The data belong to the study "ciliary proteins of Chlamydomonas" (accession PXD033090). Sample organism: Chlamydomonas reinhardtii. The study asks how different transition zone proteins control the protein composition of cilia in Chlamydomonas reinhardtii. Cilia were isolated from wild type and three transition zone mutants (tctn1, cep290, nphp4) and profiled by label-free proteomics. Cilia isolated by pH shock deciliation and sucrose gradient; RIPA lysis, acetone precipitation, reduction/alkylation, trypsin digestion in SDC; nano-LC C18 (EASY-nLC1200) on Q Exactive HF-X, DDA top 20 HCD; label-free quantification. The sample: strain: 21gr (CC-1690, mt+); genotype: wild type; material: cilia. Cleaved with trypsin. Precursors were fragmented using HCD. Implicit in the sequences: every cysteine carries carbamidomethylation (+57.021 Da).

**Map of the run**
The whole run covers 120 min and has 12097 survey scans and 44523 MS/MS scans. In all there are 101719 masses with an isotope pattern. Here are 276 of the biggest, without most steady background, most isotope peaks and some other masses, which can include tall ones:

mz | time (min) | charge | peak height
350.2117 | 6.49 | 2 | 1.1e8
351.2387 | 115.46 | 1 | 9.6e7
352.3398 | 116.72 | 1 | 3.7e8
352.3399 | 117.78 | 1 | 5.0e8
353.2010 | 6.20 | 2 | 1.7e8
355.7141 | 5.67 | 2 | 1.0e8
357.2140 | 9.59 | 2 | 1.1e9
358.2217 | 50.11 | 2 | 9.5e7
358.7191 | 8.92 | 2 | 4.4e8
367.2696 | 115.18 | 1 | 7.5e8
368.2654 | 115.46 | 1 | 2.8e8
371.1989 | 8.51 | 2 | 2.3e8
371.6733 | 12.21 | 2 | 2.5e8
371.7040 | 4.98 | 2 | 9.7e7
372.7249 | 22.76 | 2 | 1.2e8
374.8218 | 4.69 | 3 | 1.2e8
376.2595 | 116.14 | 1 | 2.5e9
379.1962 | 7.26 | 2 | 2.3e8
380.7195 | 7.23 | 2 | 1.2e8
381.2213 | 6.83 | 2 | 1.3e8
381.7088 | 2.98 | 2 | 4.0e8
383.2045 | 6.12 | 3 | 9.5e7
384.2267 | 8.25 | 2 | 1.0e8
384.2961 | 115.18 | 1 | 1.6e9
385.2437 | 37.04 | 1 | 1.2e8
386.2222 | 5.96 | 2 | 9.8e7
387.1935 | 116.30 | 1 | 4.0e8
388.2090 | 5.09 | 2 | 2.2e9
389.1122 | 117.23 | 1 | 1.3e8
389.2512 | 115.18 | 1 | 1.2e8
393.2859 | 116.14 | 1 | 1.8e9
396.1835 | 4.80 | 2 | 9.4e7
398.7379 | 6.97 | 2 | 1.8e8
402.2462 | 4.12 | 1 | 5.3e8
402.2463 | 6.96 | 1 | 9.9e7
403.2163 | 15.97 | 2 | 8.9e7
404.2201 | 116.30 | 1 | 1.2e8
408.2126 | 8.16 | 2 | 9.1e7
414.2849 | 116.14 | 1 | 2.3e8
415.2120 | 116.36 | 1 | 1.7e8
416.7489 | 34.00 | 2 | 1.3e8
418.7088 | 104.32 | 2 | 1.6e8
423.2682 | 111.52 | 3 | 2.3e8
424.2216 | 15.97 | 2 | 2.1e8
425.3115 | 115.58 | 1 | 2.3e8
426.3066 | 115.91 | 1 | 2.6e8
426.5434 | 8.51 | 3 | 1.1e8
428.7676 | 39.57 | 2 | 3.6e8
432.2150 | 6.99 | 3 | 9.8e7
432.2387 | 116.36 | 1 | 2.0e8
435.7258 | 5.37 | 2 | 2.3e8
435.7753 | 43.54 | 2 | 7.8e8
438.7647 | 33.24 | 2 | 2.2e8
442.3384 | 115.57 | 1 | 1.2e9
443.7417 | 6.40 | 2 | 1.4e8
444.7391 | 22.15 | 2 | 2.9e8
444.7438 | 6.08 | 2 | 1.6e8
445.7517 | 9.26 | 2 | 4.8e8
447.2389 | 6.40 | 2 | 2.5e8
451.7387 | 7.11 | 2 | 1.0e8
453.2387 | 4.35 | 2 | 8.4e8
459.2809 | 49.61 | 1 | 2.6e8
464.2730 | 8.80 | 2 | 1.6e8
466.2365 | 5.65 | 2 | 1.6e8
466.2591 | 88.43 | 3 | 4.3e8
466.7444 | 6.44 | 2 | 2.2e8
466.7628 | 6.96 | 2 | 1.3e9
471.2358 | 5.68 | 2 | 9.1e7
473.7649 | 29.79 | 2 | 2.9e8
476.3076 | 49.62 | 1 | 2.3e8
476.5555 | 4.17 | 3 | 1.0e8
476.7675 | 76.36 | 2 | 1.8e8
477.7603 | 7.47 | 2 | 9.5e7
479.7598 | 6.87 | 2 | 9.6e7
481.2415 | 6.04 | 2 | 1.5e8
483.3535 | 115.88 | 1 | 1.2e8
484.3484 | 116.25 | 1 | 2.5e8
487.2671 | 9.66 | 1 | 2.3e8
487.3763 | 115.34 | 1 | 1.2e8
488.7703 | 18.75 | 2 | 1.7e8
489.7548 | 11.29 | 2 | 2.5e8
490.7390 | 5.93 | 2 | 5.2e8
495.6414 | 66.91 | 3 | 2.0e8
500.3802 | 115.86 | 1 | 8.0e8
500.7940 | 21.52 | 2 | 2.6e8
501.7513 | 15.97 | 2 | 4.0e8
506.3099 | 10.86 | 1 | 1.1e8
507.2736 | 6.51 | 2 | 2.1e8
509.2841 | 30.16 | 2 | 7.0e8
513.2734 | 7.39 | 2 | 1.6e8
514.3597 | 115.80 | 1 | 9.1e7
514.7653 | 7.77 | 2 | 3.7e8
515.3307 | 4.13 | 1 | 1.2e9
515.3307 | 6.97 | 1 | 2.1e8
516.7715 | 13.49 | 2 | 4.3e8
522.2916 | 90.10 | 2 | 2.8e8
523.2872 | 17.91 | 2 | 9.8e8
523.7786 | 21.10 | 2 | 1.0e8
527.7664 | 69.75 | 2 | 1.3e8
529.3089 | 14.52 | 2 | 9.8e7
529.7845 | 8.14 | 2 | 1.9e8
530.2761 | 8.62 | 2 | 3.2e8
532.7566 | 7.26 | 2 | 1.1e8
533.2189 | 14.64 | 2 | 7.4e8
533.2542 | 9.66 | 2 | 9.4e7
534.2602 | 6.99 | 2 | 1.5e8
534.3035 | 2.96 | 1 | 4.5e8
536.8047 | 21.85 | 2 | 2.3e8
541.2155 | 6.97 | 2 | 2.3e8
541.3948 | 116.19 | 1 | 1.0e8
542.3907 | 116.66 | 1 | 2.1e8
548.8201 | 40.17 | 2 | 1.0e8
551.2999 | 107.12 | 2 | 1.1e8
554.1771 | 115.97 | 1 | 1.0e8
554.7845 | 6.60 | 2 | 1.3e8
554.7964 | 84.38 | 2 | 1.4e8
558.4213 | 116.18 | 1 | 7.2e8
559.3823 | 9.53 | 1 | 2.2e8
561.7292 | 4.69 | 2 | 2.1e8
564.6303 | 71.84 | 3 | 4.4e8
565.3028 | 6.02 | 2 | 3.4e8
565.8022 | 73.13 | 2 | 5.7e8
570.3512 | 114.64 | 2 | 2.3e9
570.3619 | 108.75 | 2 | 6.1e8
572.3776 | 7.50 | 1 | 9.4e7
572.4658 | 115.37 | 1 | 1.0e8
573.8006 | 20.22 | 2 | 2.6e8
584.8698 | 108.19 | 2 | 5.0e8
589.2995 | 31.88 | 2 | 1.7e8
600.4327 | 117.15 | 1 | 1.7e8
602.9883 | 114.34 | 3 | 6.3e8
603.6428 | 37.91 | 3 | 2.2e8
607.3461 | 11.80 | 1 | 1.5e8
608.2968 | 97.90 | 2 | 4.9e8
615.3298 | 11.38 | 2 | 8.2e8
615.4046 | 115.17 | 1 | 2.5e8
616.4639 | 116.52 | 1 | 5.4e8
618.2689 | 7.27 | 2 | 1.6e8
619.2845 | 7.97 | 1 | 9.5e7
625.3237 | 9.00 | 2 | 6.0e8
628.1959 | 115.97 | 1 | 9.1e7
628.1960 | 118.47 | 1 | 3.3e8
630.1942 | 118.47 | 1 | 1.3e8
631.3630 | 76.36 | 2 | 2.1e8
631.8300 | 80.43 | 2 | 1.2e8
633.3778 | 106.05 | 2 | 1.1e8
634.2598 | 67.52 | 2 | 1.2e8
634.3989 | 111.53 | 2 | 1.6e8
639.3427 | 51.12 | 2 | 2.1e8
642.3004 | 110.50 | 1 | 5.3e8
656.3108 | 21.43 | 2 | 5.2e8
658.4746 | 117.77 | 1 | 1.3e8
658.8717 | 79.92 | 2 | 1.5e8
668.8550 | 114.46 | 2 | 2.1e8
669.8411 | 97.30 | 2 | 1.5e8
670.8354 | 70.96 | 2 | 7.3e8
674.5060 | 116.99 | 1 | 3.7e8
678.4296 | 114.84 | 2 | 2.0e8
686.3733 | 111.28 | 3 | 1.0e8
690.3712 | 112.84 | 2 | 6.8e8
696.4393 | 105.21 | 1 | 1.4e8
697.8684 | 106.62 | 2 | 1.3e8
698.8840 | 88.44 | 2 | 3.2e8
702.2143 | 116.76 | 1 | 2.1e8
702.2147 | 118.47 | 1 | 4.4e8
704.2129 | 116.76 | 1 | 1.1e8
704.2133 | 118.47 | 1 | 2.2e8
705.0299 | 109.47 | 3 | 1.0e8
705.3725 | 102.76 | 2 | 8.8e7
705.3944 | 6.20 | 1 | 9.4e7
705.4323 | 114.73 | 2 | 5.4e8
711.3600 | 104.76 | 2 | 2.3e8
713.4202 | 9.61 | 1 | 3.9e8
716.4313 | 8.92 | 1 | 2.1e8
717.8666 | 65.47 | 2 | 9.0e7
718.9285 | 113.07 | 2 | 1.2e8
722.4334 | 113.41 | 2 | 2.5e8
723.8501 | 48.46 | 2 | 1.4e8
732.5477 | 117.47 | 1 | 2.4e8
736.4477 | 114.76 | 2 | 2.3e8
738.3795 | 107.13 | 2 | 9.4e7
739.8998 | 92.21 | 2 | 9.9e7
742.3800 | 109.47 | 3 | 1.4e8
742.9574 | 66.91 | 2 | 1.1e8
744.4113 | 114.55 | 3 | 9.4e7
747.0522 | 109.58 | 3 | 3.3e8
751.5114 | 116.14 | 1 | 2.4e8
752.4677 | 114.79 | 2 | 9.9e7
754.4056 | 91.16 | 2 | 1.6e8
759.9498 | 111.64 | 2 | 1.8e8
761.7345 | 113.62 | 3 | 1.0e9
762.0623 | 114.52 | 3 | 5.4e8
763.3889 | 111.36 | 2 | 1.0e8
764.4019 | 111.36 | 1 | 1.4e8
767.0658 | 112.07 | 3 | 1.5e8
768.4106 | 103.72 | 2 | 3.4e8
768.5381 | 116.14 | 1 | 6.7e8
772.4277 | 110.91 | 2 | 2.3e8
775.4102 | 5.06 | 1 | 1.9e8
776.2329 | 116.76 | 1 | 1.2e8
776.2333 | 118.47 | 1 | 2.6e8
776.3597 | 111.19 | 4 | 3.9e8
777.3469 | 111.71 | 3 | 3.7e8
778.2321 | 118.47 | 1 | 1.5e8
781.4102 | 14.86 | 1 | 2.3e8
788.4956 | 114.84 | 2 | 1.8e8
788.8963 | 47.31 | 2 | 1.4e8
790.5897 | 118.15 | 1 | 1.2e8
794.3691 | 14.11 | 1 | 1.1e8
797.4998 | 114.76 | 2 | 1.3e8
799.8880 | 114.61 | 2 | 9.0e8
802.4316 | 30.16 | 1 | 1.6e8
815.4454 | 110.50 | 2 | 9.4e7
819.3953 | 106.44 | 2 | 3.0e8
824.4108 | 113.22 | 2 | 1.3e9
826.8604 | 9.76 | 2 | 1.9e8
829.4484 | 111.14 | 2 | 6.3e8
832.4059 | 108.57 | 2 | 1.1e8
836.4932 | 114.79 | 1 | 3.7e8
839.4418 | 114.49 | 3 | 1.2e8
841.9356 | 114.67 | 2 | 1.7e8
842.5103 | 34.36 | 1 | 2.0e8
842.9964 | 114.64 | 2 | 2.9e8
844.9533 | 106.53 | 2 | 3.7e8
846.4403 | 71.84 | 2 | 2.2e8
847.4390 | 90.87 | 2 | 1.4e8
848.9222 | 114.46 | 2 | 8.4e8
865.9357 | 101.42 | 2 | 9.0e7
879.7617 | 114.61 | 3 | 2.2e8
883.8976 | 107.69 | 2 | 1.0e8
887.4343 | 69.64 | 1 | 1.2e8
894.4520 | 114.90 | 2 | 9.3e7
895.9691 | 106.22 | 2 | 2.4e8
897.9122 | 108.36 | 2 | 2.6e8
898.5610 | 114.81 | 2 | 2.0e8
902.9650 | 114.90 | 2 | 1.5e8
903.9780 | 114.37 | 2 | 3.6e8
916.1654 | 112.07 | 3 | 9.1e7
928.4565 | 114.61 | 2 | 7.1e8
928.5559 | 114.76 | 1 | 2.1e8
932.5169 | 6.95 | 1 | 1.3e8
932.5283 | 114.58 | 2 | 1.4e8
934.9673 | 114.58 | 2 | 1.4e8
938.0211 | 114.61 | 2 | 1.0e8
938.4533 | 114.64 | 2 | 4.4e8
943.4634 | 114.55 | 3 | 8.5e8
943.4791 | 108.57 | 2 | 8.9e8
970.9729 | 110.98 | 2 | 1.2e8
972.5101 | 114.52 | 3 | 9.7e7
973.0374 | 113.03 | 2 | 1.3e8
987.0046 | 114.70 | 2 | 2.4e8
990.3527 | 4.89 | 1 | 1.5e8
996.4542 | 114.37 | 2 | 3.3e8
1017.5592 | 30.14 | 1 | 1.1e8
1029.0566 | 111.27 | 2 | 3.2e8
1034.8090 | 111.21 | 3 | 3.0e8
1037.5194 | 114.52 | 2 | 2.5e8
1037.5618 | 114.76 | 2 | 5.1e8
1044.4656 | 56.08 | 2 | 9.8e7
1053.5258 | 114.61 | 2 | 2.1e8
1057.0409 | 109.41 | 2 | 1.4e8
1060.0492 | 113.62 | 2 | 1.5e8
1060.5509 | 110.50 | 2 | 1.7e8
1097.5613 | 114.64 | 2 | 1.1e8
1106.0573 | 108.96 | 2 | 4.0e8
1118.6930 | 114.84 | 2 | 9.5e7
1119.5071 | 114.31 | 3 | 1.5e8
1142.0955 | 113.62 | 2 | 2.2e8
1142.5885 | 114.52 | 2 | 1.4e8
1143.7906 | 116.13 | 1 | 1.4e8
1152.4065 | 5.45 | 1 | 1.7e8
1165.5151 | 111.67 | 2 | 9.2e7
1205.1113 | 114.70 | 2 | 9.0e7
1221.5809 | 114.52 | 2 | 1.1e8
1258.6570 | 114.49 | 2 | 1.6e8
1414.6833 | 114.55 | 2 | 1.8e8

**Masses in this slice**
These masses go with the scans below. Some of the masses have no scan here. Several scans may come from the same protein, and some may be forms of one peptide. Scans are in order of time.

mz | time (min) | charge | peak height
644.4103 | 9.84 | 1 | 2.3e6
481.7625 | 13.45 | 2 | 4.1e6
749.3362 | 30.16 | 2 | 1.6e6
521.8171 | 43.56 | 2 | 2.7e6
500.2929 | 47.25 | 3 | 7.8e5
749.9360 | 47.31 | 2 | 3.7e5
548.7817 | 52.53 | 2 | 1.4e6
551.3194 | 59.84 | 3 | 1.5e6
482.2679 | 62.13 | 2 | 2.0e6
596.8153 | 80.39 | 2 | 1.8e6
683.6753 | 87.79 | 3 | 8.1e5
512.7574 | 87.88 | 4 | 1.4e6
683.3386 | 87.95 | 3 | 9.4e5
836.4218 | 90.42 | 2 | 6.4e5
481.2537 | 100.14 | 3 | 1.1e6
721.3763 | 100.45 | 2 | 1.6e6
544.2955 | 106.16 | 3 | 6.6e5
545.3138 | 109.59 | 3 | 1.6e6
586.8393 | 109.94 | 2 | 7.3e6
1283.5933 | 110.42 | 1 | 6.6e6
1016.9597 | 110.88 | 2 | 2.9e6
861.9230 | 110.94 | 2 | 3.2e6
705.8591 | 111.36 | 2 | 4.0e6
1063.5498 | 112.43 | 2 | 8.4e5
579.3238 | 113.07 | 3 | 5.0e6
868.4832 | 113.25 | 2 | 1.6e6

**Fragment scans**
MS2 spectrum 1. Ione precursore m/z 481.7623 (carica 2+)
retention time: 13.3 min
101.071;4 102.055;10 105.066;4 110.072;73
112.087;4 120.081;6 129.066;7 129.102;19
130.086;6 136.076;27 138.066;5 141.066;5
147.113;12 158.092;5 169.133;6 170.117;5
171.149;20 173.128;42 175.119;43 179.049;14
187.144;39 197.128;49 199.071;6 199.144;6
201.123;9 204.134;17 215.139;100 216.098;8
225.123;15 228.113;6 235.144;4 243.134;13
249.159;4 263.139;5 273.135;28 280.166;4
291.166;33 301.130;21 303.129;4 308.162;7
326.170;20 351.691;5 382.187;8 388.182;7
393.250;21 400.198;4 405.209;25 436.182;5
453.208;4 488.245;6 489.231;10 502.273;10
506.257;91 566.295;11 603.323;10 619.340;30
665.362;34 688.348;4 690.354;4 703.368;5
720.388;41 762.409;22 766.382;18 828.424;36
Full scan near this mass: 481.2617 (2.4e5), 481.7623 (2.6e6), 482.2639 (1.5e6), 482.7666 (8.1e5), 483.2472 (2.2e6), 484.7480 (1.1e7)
Fragment annotation: {"102.055": "a1", "129.102": "y1-H2O", "130.086": "y1-NH3", "147.113": "y1", "204.134": "y2", "215.139": "a2", "225.123": "b2-H2O", "243.134": "b2", "291.166": "y3", "303.129": "int. TNS", "326.170": "b3-H2O", "351.691": "y7-H2O++", "388.182": "y4-NH3", "405.209": "y4", "488.245": "y5-H2O", "489.231": "y5-NH3", "506.257": "y5", "619.340": "y6", "703.368": "y7-NH3", "720.388": "y7"}
ID: ELTLTNSGK, 99%

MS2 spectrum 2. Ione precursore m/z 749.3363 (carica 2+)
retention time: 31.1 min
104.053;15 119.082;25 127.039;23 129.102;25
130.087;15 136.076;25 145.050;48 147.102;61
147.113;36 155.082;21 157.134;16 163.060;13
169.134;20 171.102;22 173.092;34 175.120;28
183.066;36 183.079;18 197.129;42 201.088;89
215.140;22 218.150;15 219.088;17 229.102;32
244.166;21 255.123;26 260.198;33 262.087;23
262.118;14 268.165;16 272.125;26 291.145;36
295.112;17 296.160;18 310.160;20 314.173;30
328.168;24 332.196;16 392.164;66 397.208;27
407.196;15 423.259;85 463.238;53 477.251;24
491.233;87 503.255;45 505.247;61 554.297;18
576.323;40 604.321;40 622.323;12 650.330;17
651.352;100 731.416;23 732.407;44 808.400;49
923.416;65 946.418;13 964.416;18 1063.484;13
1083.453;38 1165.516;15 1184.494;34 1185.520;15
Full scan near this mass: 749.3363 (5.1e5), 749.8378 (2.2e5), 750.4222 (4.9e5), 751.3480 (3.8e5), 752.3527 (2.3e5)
Fragment annotation: {"129.102": "y1-H2O", "130.087": "y1-NH3", "147.113": "y1", "173.092": "a2", "183.079": "b2-H2O", "201.088": "b2", "218.150": "y2", "296.160": "b3-H2O", "314.173": "b3", "332.196": "y3", "397.208": "b4-H2O", "503.255": "y5", "650.330": "y6", "808.400": "y8", "923.416": "y9", "1083.453": "y10", "1184.494": "y11"}
ID: EALTCN(+0.98)GTFGNNAK, 99%

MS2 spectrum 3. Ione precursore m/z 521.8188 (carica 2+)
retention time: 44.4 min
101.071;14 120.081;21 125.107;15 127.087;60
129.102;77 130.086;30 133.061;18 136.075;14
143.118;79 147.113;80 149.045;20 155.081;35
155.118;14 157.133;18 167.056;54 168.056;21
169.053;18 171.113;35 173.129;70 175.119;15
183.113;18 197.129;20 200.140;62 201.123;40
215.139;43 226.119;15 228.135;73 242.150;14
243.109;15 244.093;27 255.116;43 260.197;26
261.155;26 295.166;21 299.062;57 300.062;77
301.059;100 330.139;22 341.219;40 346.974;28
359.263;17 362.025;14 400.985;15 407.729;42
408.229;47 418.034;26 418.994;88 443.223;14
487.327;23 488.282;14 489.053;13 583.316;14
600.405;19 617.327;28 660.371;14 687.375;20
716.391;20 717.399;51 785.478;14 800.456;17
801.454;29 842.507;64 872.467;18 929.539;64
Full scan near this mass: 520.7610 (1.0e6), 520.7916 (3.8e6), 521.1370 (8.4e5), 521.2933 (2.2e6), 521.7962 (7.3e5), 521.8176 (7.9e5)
Fragment annotation: {"101.071": "imm. Q", "129.102": "y1-H2O", "130.086": "y1-NH3", "147.113": "y1", "173.129": "a2", "183.113": "b2-H2O", "201.123": "b2", "243.109": "int. GGQ", "260.197": "y2", "330.139": "int. SGGQ", "341.219": "int. IQV", "359.263": "y3", "443.223": "b5", "487.327": "y4", "600.405": "y5", "785.478": "y7", "842.507": "y8", "929.539": "y9"}
ID: LSGGQIQVIK, 99%

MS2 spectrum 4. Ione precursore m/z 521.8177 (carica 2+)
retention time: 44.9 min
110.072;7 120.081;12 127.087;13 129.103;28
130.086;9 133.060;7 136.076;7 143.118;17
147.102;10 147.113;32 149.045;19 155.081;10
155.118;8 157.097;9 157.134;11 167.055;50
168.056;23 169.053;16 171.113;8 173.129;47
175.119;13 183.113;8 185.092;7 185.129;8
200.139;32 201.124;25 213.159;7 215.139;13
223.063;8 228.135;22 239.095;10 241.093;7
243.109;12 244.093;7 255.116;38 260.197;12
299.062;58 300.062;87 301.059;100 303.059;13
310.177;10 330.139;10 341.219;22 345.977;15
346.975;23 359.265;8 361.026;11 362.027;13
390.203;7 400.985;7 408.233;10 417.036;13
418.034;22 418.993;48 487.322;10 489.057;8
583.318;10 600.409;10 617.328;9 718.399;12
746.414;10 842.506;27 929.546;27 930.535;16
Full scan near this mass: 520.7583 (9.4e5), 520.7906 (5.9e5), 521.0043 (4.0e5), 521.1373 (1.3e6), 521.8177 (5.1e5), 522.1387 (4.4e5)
Same precursor as scan 3. The peaks in common include scan 3's b2, y1, y2, y3, y4, y5, y8 and y9.
Fragment annotation: {"129.103": "y1-H2O", "130.086": "y1-NH3", "147.113": "y1", "173.129": "a2", "183.113": "b2-H2O", "201.124": "b2", "260.197": "y2", "359.265": "y3", "487.322": "y4", "600.409": "y5", "842.506": "y8", "929.546": "y9"}
ID: LSGGQIQVIK, 99%

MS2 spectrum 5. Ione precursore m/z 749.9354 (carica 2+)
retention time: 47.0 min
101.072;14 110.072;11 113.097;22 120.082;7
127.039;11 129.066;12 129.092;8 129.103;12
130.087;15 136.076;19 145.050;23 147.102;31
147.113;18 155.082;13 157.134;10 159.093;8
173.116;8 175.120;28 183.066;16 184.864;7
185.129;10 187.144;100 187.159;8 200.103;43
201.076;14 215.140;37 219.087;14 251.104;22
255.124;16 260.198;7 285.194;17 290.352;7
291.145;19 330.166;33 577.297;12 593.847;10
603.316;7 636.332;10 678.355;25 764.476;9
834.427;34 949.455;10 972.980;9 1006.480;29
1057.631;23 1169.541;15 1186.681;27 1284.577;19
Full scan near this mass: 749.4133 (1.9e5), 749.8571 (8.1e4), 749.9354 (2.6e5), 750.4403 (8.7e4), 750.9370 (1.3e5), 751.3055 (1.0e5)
Fragment annotation: {"101.072": "a2", "129.066": "b2", "129.103": "y1-H2O", "130.087": "y1-NH3", "147.113": "y1", "200.103": "b3", "260.198": "y2", "593.847": "y10++", "1057.631": "y9", "1186.681": "y10"}
ID: GAAIETQTRPLTIK, 90%

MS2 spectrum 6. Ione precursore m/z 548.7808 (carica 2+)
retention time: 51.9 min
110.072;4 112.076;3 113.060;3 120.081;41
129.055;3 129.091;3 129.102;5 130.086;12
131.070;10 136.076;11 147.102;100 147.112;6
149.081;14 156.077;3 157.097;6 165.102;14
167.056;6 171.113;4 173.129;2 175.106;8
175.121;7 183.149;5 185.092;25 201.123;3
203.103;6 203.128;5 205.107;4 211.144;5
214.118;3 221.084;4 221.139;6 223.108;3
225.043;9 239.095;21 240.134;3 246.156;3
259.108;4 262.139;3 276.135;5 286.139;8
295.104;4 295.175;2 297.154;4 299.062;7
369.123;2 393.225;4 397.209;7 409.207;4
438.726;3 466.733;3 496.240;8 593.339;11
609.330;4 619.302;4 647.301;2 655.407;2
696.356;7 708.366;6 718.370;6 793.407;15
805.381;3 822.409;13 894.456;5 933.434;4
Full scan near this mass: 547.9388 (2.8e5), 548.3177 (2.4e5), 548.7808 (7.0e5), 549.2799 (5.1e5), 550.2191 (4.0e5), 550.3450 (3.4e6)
Fragment annotation: {"120.081": "imm. F", "129.102": "y1-H2O", "130.086": "y1-NH3", "147.112": "y1", "175.106": "a2", "185.092": "b2-H2O", "203.103": "b2", "262.139": "y2", "286.139": "b3-H2O", "397.209": "y7++", "409.207": "y3", "438.726": "y8-H2O++", "496.240": "y4", "609.330": "y5", "647.301": "int. PSLSFD", "696.356": "y6", "793.407": "y7", "894.456": "y8"}
ID: TTTPSLSFDK, 99%

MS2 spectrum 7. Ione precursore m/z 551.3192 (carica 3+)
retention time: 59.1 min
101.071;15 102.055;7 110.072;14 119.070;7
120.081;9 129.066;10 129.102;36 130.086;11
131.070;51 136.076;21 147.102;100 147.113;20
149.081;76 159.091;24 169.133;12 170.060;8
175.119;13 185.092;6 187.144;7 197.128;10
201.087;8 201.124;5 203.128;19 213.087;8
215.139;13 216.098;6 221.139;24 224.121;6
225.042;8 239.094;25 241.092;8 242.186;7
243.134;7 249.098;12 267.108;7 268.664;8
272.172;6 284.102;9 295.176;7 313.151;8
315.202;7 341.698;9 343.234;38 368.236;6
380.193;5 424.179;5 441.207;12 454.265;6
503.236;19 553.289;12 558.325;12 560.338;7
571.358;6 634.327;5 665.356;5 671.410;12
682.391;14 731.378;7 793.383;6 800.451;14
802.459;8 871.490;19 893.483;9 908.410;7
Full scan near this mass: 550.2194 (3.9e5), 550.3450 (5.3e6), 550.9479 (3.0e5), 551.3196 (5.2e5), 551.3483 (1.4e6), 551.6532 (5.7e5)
Fragment annotation: {"101.071": "imm. Q", "102.055": "imm. E", "129.102": "y1-H2O", "130.086": "y1-NH3", "147.113": "y1", "242.186": "b2", "268.664": "b5-H2O++", "341.698": "b6++", "343.234": "y3", "454.265": "y4-NH3", "558.325": "y5", "665.356": "b6-NH3", "671.410": "y6", "682.391": "b6", "800.451": "y7", "871.490": "y8"}
ID: KLPSQQVAELSQPVK, 99%

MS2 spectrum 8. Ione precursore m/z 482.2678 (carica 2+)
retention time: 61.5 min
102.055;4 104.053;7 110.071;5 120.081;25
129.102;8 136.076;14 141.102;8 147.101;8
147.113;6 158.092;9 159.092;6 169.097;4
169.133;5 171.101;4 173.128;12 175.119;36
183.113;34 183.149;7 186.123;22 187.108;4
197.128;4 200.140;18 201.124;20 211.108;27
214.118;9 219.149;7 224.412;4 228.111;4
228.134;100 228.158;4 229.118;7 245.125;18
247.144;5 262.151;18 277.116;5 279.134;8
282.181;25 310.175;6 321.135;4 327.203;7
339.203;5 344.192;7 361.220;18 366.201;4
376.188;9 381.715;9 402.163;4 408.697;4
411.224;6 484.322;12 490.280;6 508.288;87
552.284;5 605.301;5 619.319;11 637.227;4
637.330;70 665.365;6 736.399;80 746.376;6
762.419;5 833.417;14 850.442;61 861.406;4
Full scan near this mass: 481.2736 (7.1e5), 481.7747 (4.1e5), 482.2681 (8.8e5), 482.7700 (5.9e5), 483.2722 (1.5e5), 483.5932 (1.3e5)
Fragment annotation: {"102.055": "imm. E", "120.081": "imm. F", "158.092": "y1-NH3", "169.097": "int. VS-H2O", "175.119": "y1", "186.123": "int. NV-CO", "187.108": "int. VS", "200.140": "a2", "201.124": "int. VE-CO", "211.108": "b2-NH3", "214.118": "int. NV", "219.149": "int. FV-CO", "228.134": "b2", "229.118": "int. VE", "245.125": "y2-NH3", "247.144": "int. FV", "262.151": "y2", "277.116": "int. EF", "310.175": "b3-NH3", "327.203": "b3", "344.192": "y3-NH3", "361.220": "y3", "376.188": "int. VEF", "490.280": "y4-H2O", "508.288": "y4", "619.319": "y5-H2O", "637.330": "y5", "736.399": "y6", "833.417": "y7-NH3", "850.442": "y7"}
ID: INVEFVSR, 99%

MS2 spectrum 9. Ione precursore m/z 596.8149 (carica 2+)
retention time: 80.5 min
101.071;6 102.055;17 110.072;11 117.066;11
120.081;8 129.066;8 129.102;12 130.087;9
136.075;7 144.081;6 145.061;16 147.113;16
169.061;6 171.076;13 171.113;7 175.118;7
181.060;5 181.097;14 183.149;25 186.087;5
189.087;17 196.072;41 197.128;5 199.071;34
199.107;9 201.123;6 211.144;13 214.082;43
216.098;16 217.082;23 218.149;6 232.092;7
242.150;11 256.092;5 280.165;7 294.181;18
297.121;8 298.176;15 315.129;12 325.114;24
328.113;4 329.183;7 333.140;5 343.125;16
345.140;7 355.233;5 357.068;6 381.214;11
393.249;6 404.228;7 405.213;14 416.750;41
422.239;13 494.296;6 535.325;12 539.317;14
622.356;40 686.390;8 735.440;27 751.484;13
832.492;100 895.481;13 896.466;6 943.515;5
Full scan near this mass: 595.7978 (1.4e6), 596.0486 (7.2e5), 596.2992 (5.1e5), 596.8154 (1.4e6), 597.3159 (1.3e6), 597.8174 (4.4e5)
Fragment annotation: {"101.071": "imm. Q", "102.055": "imm. E", "117.066": "a2", "120.081": "imm. F", "129.102": "y1-H2O", "130.087": "y1-NH3", "145.061": "b2", "147.113": "y1", "183.149": "int. PL-CO", "189.087": "int. SE-CO", "199.071": "int. SE-H2O", "201.123": "int. LS", "211.144": "int. PL", "214.082": "b3-H2O", "217.082": "int. SE", "232.092": "b3", "242.150": "int. LQ", "280.165": "int. PLS-H2O", "294.181": "y2", "298.176": "int. PLS", "329.183": "int. SLQ", "343.125": "b4-H2O", "404.228": "y3-H2O", "405.213": "y3-NH3", "416.750": "y7++", "422.239": "y3", "535.325": "y4", "539.317": "int. PLSLQ", "622.356": "y5", "686.390": "int. PLSLQF", "735.440": "y6", "832.492": "y7"}
ID: GSSEPLSLQFK, 99%

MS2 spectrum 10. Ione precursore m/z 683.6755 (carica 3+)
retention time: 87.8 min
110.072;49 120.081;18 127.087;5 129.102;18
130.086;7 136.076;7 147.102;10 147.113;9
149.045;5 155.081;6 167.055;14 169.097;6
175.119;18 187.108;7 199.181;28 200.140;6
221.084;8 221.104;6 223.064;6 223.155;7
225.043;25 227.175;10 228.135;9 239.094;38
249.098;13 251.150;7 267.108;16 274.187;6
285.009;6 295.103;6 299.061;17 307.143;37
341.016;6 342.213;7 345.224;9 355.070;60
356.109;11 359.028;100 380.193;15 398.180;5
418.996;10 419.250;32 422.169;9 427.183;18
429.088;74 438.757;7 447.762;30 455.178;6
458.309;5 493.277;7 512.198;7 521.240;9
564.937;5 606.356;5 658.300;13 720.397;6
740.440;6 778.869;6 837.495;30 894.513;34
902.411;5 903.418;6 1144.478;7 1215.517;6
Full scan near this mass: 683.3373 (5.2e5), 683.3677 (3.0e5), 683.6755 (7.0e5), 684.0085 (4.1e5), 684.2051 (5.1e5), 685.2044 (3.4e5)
Fragment annotation: {"110.072": "imm. H", "120.081": "imm. F", "129.102": "y1-H2O", "130.086": "y1-NH3", "147.113": "y1", "199.181": "a2", "227.175": "b2", "307.143": "y2", "380.193": "int. IEH", "398.180": "y6++", "422.169": "y3", "493.277": "b4", "521.240": "y4", "564.937": "y14+++", "606.356": "b5", "658.300": "y5", "720.397": "b6", "902.411": "y15-H2O++", "1144.478": "y9", "1215.517": "y10"}
ID: IIEHLNIADFSHHVDCK at M+1, 99%

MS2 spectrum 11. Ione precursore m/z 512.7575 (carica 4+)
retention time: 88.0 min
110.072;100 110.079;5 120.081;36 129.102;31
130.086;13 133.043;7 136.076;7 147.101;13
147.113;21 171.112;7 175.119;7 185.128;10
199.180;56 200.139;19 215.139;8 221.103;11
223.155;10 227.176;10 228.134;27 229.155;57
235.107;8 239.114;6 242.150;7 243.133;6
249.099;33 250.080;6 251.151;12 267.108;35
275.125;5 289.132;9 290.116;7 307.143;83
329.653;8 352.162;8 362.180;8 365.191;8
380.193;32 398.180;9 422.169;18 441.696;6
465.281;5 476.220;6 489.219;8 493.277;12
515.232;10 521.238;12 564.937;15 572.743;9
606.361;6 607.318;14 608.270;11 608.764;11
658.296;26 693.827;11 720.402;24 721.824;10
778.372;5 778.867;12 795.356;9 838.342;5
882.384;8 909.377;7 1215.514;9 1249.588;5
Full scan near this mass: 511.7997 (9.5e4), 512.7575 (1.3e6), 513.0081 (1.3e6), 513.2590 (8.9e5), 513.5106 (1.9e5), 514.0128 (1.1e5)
Fragment annotation: {"110.072": "imm. H", "120.081": "imm. F", "129.102": "y1-H2O", "130.086": "y1-NH3", "133.043": "imm. C(cam)", "147.113": "y1", "185.128": "int. IA", "199.180": "a2", "200.139": "int. LN-CO", "215.139": "int. IE-CO", "223.155": "int. HL-CO", "227.176": "b2", "228.134": "int. LN", "235.107": "int. FS", "239.114": "int. EH-CO", "243.133": "int. IE", "249.099": "int. EH-H2O", "251.151": "int. HL", "267.108": "int. EH", "275.125": "int. HH", "289.132": "y2-H2O", "290.116": "y2-NH3", "307.143": "y2", "329.653": "y5++", "352.162": "int. HVD", "362.180": "int. IEH-H2O", "365.191": "int. HLN", "380.193": "int. IEH", "398.180": "y6++", "422.169": "y3", "441.696": "y7++", "465.281": "a4", "489.219": "int. HHVD", "493.277": "b4", "515.232": "y8++", "521.238": "y4", "564.937": "y14+++", "572.743": "y9++", "606.361": "b5", "608.270": "y10++", "658.296": "y5", "720.402": "b6", "721.824": "y12++", "778.372": "y13++", "795.356": "y6", "882.384": "y7", "1215.514": "y10"}
ID: IIEHLNIADFSHHVDCK, 99%

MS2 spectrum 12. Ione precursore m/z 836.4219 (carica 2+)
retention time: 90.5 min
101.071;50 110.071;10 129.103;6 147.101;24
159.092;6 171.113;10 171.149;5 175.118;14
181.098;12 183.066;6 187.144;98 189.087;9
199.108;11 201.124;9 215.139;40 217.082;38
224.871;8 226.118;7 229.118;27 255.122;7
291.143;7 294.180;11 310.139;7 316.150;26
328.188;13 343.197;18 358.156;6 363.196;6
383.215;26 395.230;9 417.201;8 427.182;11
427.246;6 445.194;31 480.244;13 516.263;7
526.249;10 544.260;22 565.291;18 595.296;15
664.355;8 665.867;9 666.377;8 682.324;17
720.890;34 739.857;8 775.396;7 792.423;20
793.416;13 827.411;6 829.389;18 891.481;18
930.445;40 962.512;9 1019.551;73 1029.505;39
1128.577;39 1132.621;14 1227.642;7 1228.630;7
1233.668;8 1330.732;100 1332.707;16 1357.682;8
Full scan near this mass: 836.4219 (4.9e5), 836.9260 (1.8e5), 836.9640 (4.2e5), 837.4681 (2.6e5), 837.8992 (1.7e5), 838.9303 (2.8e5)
Fragment annotation: {"110.071": "imm. H", "175.118": "y1", "189.087": "a2", "217.082": "b2", "316.150": "b3", "328.188": "int. VEV", "383.215": "y3", "427.182": "b4-H2O", "445.194": "b4", "516.263": "a5", "526.249": "b5-H2O", "544.260": "b5", "595.296": "y5", "682.324": "y6", "827.411": "precursor-H2O++", "829.389": "y7", "930.445": "y8", "1029.505": "y9", "1128.577": "y10", "1227.642": "y11"}
ID: SEVEVVVTFSPDHAR, 99%

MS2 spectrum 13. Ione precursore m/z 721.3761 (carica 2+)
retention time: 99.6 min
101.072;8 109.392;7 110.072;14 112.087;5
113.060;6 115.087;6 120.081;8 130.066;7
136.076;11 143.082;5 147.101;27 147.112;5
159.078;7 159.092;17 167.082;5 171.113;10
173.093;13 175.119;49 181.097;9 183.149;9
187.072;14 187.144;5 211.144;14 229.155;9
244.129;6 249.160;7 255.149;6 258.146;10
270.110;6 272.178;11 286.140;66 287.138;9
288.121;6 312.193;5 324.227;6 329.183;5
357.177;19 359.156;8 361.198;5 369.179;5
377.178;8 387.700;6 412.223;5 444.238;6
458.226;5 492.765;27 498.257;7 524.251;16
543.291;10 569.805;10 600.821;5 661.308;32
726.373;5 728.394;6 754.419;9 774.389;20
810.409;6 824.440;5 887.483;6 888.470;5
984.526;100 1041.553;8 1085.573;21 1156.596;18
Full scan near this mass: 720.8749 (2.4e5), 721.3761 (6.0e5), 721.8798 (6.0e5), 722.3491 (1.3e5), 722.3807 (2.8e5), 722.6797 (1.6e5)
Fragment annotation: {"110.072": "imm. H", "112.087": "imm. R-NH3", "120.081": "imm. F", "159.078": "a2", "171.113": "int. VA", "173.093": "int. AT", "175.119": "y1", "183.149": "int. PL-CO", "187.072": "b2", "211.144": "int. PL", "258.146": "a3", "286.140": "b3", "312.193": "int. TPL", "324.227": "int. PLL", "329.183": "a4", "357.177": "b4", "377.178": "y3", "387.700": "y6++", "444.238": "y7++", "458.226": "b5", "492.765": "y8++", "524.251": "y4", "543.291": "y9++", "569.805": "y10-H2O++", "661.308": "y5", "774.389": "y6", "887.483": "y7", "984.526": "y8", "1085.573": "y9"}
ID: ADVATPLLHFSDR, 99%

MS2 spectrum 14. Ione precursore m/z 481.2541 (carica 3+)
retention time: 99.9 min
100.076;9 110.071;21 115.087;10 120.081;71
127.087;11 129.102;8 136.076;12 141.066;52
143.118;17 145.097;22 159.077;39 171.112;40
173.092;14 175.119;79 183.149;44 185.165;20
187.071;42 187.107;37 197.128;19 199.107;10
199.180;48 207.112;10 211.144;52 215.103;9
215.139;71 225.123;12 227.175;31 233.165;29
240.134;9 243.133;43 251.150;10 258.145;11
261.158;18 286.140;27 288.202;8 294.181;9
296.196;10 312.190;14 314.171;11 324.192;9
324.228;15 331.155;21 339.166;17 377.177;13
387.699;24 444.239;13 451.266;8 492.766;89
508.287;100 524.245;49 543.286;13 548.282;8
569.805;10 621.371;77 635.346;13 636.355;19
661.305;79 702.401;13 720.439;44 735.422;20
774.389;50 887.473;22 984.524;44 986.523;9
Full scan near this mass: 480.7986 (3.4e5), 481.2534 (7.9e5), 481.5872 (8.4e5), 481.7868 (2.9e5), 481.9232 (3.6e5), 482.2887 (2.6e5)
The same neutral mass as scan 13, in a different charge state and at about the same time. Recurring here: scan 13's y5, y6, y6++, y7, y7++, y8, y8++ and y9++.
Fragment annotation: {"110.071": "imm. H", "120.081": "imm. F", "143.118": "int. VA-CO", "145.097": "int. AT-CO", "159.077": "a2", "171.112": "int. VA", "173.092": "int. AT", "175.119": "y1", "183.149": "int. PL-CO", "187.071": "b2", "187.107": "int. DV-CO", "199.107": "int. TP", "199.180": "int. LL-CO", "211.144": "int. PL", "215.103": "int. DV", "227.175": "int. LL", "251.150": "int. LH", "258.145": "a3", "286.140": "b3", "294.181": "int. TPL-H2O", "312.190": "int. TPL", "324.228": "int. PLL", "331.155": "y5++", "339.166": "b4-H2O", "377.177": "y3", "387.699": "y6++", "444.239": "y7++", "492.766": "y8++", "524.245": "y4", "543.286": "y9++", "569.805": "y10-H2O++", "661.305": "y5", "774.389": "y6", "887.473": "y7", "984.524": "y8"}
ID: ADVATPLLHFSDR, 99%

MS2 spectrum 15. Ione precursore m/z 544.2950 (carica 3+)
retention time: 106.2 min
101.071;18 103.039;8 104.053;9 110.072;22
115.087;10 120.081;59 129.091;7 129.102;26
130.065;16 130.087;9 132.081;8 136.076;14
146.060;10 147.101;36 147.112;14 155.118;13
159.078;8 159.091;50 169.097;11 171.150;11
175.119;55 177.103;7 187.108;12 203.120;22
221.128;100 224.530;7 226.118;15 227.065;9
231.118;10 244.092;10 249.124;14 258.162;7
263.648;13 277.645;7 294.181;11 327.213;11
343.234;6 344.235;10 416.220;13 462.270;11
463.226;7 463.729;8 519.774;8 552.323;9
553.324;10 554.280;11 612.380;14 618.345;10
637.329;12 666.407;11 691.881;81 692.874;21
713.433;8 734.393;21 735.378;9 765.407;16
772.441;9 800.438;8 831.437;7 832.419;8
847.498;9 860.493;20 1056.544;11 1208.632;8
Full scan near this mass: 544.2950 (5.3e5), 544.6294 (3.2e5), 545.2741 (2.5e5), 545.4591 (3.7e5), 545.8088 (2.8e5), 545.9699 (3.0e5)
Fragment annotation: {"101.071": "imm. Q", "120.081": "imm. F", "175.119": "y1", "221.128": "a2", "249.124": "b2", "327.213": "int. GLR", "416.220": "y7++", "519.774": "y9-H2O++", "637.329": "y5", "691.881": "y12++", "734.393": "y6", "765.407": "y13++", "772.441": "a7", "800.438": "b7", "831.437": "y7", "1056.544": "y9"}
ID: TFGLRPQPPFTVDR, 99%

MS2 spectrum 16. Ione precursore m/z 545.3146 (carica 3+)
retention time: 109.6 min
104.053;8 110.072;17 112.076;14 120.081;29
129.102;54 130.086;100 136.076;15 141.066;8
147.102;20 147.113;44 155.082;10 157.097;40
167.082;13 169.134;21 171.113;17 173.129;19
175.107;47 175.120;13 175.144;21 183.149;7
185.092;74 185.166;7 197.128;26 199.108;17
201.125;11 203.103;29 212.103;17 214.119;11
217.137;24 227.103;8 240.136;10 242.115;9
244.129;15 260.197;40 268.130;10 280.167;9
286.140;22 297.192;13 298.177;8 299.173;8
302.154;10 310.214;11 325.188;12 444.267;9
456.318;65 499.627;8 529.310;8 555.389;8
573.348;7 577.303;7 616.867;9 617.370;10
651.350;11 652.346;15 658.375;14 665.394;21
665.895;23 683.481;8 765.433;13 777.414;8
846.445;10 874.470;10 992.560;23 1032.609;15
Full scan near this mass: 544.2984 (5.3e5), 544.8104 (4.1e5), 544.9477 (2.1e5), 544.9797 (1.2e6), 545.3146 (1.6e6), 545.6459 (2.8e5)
Fragment annotation: {"120.081": "imm. F", "129.102": "y1-H2O", "130.086": "y1-NH3", "147.113": "y1", "169.134": "int. VP-CO", "171.113": "int. TP-CO", "173.129": "int. SL-CO", "175.107": "a2", "185.092": "b2-H2O", "197.128": "int. VP", "199.108": "int. TP", "201.125": "int. SL", "203.103": "b2", "244.129": "int. DK", "260.197": "y2", "280.167": "int. PSL-H2O", "286.140": "b3-H2O", "298.177": "int. PSL", "310.214": "int. PVL", "456.318": "y4", "555.389": "y5", "573.348": "y10++", "616.867": "y11++", "617.370": "y11++ M+1", "665.394": "y12++", "665.895": "y12++ M+1", "683.481": "y6", "1032.609": "y9"}
ID: TTTPSLSFDKVPVLK at M+1, 99%

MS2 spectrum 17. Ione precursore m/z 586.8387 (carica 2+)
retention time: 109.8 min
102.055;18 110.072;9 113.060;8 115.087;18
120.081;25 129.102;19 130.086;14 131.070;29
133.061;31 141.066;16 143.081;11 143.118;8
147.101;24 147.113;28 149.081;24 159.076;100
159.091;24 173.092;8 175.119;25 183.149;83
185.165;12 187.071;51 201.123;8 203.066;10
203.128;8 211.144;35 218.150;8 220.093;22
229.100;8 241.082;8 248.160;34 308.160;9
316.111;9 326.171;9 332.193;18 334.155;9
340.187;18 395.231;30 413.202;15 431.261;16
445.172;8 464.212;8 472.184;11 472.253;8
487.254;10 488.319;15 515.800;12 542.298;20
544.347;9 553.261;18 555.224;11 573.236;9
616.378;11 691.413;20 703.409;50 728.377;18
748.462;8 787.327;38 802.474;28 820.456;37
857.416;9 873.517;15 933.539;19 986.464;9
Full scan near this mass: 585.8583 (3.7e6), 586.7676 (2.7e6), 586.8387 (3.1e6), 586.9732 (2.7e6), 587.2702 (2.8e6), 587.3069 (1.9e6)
Fragment annotation: {"102.055": "imm. E", "115.087": "a2", "120.081": "imm. F", "129.102": "y1-H2O", "130.086": "y1-NH3", "143.081": "b2", "147.113": "y1", "201.123": "y2-NH3", "218.150": "y2", "332.193": "y3", "431.261": "y4", "515.800": "y9++", "544.347": "y5", "691.413": "y6", "820.456": "y7", "933.539": "y8"}
ID: AAPLEFIVNAK, 99%

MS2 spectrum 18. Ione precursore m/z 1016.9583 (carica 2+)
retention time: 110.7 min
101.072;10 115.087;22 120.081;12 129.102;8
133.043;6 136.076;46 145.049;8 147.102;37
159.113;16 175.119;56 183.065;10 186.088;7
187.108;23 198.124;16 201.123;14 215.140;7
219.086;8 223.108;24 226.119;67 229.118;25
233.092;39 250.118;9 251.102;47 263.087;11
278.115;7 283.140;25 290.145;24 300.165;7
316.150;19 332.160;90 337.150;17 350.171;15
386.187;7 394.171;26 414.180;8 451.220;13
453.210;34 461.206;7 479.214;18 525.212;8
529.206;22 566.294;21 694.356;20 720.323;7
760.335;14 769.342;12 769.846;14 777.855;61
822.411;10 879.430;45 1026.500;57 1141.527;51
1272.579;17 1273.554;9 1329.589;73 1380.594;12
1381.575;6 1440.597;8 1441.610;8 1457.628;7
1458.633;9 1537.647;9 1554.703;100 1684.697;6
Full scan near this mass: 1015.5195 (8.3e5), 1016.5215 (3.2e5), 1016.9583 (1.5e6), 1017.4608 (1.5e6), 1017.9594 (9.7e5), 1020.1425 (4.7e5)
Fragment annotation: {"101.072": "imm. Q", "120.081": "imm. F", "136.076": "imm. Y", "159.113": "int. SV-CO", "175.119": "y1", "186.088": "int. QG", "187.108": "int. SV", "198.124": "int. PQ-CO", "201.123": "int. VE-CO", "223.108": "a2", "226.119": "int. PQ", "229.118": "int. VE", "233.092": "b2-H2O", "251.102": "b2", "283.140": "int. PQG", "290.145": "y2", "316.150": "int. SVE", "332.160": "b3-H2O", "350.171": "b3", "414.180": "int. PQGM", "451.220": "a4", "453.210": "y3", "461.206": "b4-H2O", "479.214": "b4", "529.206": "int. PQGMD", "566.294": "y4", "694.356": "y5", "720.323": "y12-H2O++", "769.342": "y13-NH3++", "769.846": "y13-NH3++ M+1", "777.855": "y13++", "822.411": "y6", "879.430": "y7", "1026.500": "y8", "1141.527": "y9", "1272.579": "y10", "1329.589": "y11", "1554.703": "y13"}
ID: YSVEPQGMDFGQQLYDR, 99%

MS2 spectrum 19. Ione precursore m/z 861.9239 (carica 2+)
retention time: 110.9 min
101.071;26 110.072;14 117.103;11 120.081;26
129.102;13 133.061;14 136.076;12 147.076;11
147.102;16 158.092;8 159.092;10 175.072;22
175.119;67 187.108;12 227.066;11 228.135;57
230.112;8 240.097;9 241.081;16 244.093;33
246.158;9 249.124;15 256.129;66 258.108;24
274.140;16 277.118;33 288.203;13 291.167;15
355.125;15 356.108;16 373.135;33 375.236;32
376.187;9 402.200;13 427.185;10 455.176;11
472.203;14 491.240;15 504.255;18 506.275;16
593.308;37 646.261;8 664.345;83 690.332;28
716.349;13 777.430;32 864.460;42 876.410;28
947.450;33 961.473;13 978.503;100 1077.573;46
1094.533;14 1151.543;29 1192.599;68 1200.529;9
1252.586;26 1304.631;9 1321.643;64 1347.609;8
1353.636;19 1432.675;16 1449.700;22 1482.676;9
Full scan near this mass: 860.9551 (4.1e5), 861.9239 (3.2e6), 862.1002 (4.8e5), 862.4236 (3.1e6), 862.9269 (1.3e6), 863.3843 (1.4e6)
Fragment annotation: {"101.071": "imm. Q", "147.076": "a2", "158.092": "y1-NH3", "175.072": "b2", "175.119": "y1", "187.108": "int. SV", "228.135": "int. VQ", "230.112": "int. QE-CO", "240.097": "int. QE-H2O", "256.129": "b3-H2O", "258.108": "int. QE", "274.140": "b3", "288.203": "y2", "355.125": "int. QED-H2O", "373.135": "int. QED", "375.236": "y3", "402.200": "b4", "472.203": "int. VQED", "506.275": "y4", "593.308": "y5", "664.345": "y6", "716.349": "y13-H2O++", "777.430": "y7", "864.460": "y8", "961.473": "y9-NH3", "978.503": "y9", "1077.573": "y10", "1192.599": "y11", "1200.529": "b12-NH3", "1321.643": "y12", "1432.675": "y13-NH3", "1449.700": "y13"}
ID: SSVQEDVNSIASMSLR, 99%

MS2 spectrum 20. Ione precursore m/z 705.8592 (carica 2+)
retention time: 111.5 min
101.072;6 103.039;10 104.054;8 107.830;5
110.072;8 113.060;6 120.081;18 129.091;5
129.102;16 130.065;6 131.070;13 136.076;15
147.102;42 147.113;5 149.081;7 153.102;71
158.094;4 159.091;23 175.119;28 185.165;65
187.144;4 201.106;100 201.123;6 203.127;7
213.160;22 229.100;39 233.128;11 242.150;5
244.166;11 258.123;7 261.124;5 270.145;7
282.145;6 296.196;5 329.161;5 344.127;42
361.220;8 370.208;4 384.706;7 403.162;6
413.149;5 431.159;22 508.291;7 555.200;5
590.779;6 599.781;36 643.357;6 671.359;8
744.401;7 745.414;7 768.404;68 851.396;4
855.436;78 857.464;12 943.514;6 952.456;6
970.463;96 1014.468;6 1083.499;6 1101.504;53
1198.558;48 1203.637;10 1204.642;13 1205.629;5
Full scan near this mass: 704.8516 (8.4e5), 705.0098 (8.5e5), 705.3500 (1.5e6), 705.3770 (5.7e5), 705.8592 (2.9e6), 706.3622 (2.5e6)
Fragment annotation: {"104.054": "imm. M", "120.081": "imm. F", "136.076": "imm. Y", "158.094": "y1-NH3", "175.119": "y1", "185.165": "a2", "201.106": "int. PM-CO", "213.160": "b2", "229.100": "int. PM", "233.128": "int. PY-CO", "261.124": "int. PY", "344.127": "int. PMD", "361.220": "y3", "384.706": "y6++", "431.159": "int. PMDS", "508.291": "y4", "590.779": "y10-H2O++", "599.781": "y10++", "768.404": "y6", "855.436": "y7", "952.456": "y8-H2O", "970.463": "y8", "1083.499": "y9-H2O", "1101.504": "y9", "1198.558": "y10"}
ID: VLPMDSPYFSVR, 99%

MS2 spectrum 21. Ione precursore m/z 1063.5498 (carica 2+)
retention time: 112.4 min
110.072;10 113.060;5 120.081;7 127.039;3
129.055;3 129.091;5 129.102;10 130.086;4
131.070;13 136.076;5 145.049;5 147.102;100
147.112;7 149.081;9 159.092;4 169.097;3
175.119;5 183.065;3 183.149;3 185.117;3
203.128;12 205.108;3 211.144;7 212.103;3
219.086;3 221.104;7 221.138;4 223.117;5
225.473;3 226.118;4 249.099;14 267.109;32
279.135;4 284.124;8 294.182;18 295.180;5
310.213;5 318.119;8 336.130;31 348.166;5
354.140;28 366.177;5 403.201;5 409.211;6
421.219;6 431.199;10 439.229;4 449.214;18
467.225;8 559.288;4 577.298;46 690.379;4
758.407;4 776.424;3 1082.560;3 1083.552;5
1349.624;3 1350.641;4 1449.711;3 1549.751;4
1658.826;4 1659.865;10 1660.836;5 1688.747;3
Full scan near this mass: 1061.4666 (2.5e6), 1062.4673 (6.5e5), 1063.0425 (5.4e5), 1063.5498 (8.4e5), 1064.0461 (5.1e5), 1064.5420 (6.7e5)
Fragment annotation: {"110.072": "imm. H", "120.081": "imm. F", "129.102": "y1-H2O", "130.086": "y1-NH3", "147.112": "y1", "169.097": "int. PA", "183.149": "int. LP-CO", "211.144": "int. LP", "249.099": "b2-H2O", "267.109": "b2", "284.124": "int. PAD", "294.182": "y2", "310.213": "int. PLV", "336.130": "b3-H2O", "354.140": "b3", "409.211": "y3", "439.229": "a4", "449.214": "b4-H2O", "467.225": "b4", "559.288": "y5-H2O", "577.298": "y5", "690.379": "y6", "758.407": "b7-H2O", "776.424": "b7", "1350.641": "y12", "1449.711": "y13", "1549.751": "b14", "1659.865": "y15"}
ID: EHSLPLVINN(+0.98)CSAIPADFK, 45%; EHSLPLVIN(+0.98)NCSAIPADFK, 40%

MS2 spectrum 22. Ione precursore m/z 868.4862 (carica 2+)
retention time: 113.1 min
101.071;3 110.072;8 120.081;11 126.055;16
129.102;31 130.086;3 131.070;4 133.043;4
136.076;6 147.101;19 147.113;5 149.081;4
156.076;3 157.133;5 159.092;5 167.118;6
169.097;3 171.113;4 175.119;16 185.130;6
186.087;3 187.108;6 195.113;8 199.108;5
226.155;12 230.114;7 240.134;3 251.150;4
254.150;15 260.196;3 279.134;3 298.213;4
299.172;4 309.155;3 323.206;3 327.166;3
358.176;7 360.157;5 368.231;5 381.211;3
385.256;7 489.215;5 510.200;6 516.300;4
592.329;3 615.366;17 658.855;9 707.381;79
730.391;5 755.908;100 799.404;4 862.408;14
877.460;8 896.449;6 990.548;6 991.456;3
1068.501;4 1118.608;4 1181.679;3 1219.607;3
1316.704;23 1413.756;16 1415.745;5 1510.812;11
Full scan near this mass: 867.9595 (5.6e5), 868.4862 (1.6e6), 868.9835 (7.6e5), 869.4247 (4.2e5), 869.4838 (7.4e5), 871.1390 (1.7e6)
Fragment annotation: {"101.071": "imm. Q", "120.081": "imm. F", "167.118": "int. PP-CO", "171.113": "int. PT-CO", "175.119": "y1", "195.113": "int. PP", "199.108": "int. PT", "226.155": "b2", "230.114": "int. TQ", "309.155": "int. PTQ-H2O", "323.206": "b3", "327.166": "int. PTQ", "368.231": "y3-NH3", "385.256": "y3", "516.300": "y4", "615.366": "y5", "658.855": "y11++", "707.381": "y12++", "730.391": "y6", "755.908": "y13++", "877.460": "y7", "990.548": "y8", "1118.608": "y9", "1316.704": "y11", "1413.756": "y12", "1510.812": "y13"}
ID: PKPPPTQLFDVMPIR, 99%

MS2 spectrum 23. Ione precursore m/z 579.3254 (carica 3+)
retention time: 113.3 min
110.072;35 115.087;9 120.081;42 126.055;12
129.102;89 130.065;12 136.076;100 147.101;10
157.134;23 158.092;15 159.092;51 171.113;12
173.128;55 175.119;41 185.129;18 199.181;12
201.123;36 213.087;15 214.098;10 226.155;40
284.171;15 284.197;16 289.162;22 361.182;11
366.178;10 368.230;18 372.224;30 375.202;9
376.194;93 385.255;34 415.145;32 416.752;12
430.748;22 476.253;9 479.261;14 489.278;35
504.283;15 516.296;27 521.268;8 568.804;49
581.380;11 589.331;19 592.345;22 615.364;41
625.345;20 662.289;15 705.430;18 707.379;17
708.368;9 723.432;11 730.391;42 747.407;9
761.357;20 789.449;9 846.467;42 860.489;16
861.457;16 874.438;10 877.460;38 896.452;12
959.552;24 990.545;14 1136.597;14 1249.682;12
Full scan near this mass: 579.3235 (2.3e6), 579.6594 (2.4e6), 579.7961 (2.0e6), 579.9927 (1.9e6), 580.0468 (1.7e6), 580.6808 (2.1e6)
The same neutral mass as scan 22, at another charge and at about the same time. The peaks in common include scan 22's y1, y3, y4, y5, y6, y7, y8 and y12++.
Fragment annotation: {"120.081": "imm. F", "158.092": "y1-NH3", "175.119": "y1", "226.155": "b2", "368.230": "y3-NH3", "385.255": "y3", "516.296": "y4", "521.268": "int. PPPTQ", "615.364": "y5", "707.379": "y12++", "730.391": "y6", "877.460": "y7", "990.545": "y8"}
ID: PKPPPTQLFDVMPIR, 99%

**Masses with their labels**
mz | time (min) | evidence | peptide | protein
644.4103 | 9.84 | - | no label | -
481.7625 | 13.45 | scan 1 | ELTLTNSGK | Uncharacterized protein (A0A2K3E6E5)
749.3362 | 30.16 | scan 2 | EALTCN(+0.98)GTFGNNAK | Uncharacterized protein (A0A2K3E6E5)
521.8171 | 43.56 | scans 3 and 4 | LSGGQIQVIK | Uncharacterized protein (A0A2K3E6E5)
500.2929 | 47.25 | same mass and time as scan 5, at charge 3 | GAAIETQTRPLTIK | Uncharacterized protein (A0A2K3E6E5)
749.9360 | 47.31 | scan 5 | GAAIETQTRPLTIK | Uncharacterized protein (A0A2K3E6E5)
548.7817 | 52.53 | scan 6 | TTTPSLSFDK | Uncharacterized protein (A0A2K3E6E5)
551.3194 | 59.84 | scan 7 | KLPSQQVAELSQPVK | Uncharacterized protein (A0A2K3E6E5)
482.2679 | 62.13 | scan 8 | INVEFVSR | Uncharacterized protein (A0A2K3E6E5)
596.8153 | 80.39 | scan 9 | GSSEPLSLQFK | Uncharacterized protein (A0A2K3E6E5)
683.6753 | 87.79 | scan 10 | IIEHLNIADFSHHVDCK at M+1 | Uncharacterized protein (A0A2K3E6E5)
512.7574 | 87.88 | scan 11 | IIEHLNIADFSHHVDCK | Uncharacterized protein (A0A2K3E6E5)
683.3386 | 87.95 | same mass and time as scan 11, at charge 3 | IIEHLNIADFSHHVDCK | Uncharacterized protein (A0A2K3E6E5)
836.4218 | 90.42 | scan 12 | SEVEVVVTFSPDHAR | Uncharacterized protein (A0A2K3E6E5)
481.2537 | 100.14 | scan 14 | ADVATPLLHFSDR | Uncharacterized protein (A0A2K3E6E5)
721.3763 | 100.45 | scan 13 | ADVATPLLHFSDR | Uncharacterized protein (A0A2K3E6E5)
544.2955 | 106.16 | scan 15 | TFGLRPQPPFTVDR | Uncharacterized protein (A0A2K3E6E5)
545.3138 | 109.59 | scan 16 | TTTPSLSFDKVPVLK at M+1 | Uncharacterized protein (A0A2K3E6E5)
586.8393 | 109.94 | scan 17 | AAPLEFIVNAK | Uncharacterized protein (A0A2K3E6E5)
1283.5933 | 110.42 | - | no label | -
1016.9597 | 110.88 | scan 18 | YSVEPQGMDFGQQLYDR | Uncharacterized protein (A0A2K3E6E5)
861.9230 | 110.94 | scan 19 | SSVQEDVNSIASMSLR | Uncharacterized protein (A0A2K3E6E5)
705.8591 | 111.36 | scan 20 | VLPMDSPYFSVR | Uncharacterized protein (A0A2K3E6E5)
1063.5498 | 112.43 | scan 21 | EHSLPLVINN(+0.98)CSAIPADFK (uncertain) | Uncharacterized protein (A0A2K3E6E5)
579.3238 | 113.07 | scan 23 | PKPPPTQLFDVMPIR | Uncharacterized protein (A0A2K3E6E5)
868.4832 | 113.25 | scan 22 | PKPPPTQLFDVMPIR | Uncharacterized protein (A0A2K3E6E5)

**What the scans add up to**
- Scans 1, 2, 3, 4, 5, 6, 7, 8, 9, 10, 11, 12, 13, 14, 15, 16, 17, 18, 19, 20, 21, 22 and 23: 19 peptides of Uncharacterized protein (CHLRE_01g025400v5, A0A2K3E6E5). These scans cover residues 38-52, 63-79, 123-134, 422-436, 522-531, 552-562, 635-642, 767-777, 793-826, 998-1011, 1023-1035, 1046-1059, 1067-1080, 1179-1194, 1198-1212, 1262-1278 and 1283-1291 of its 4929 residues.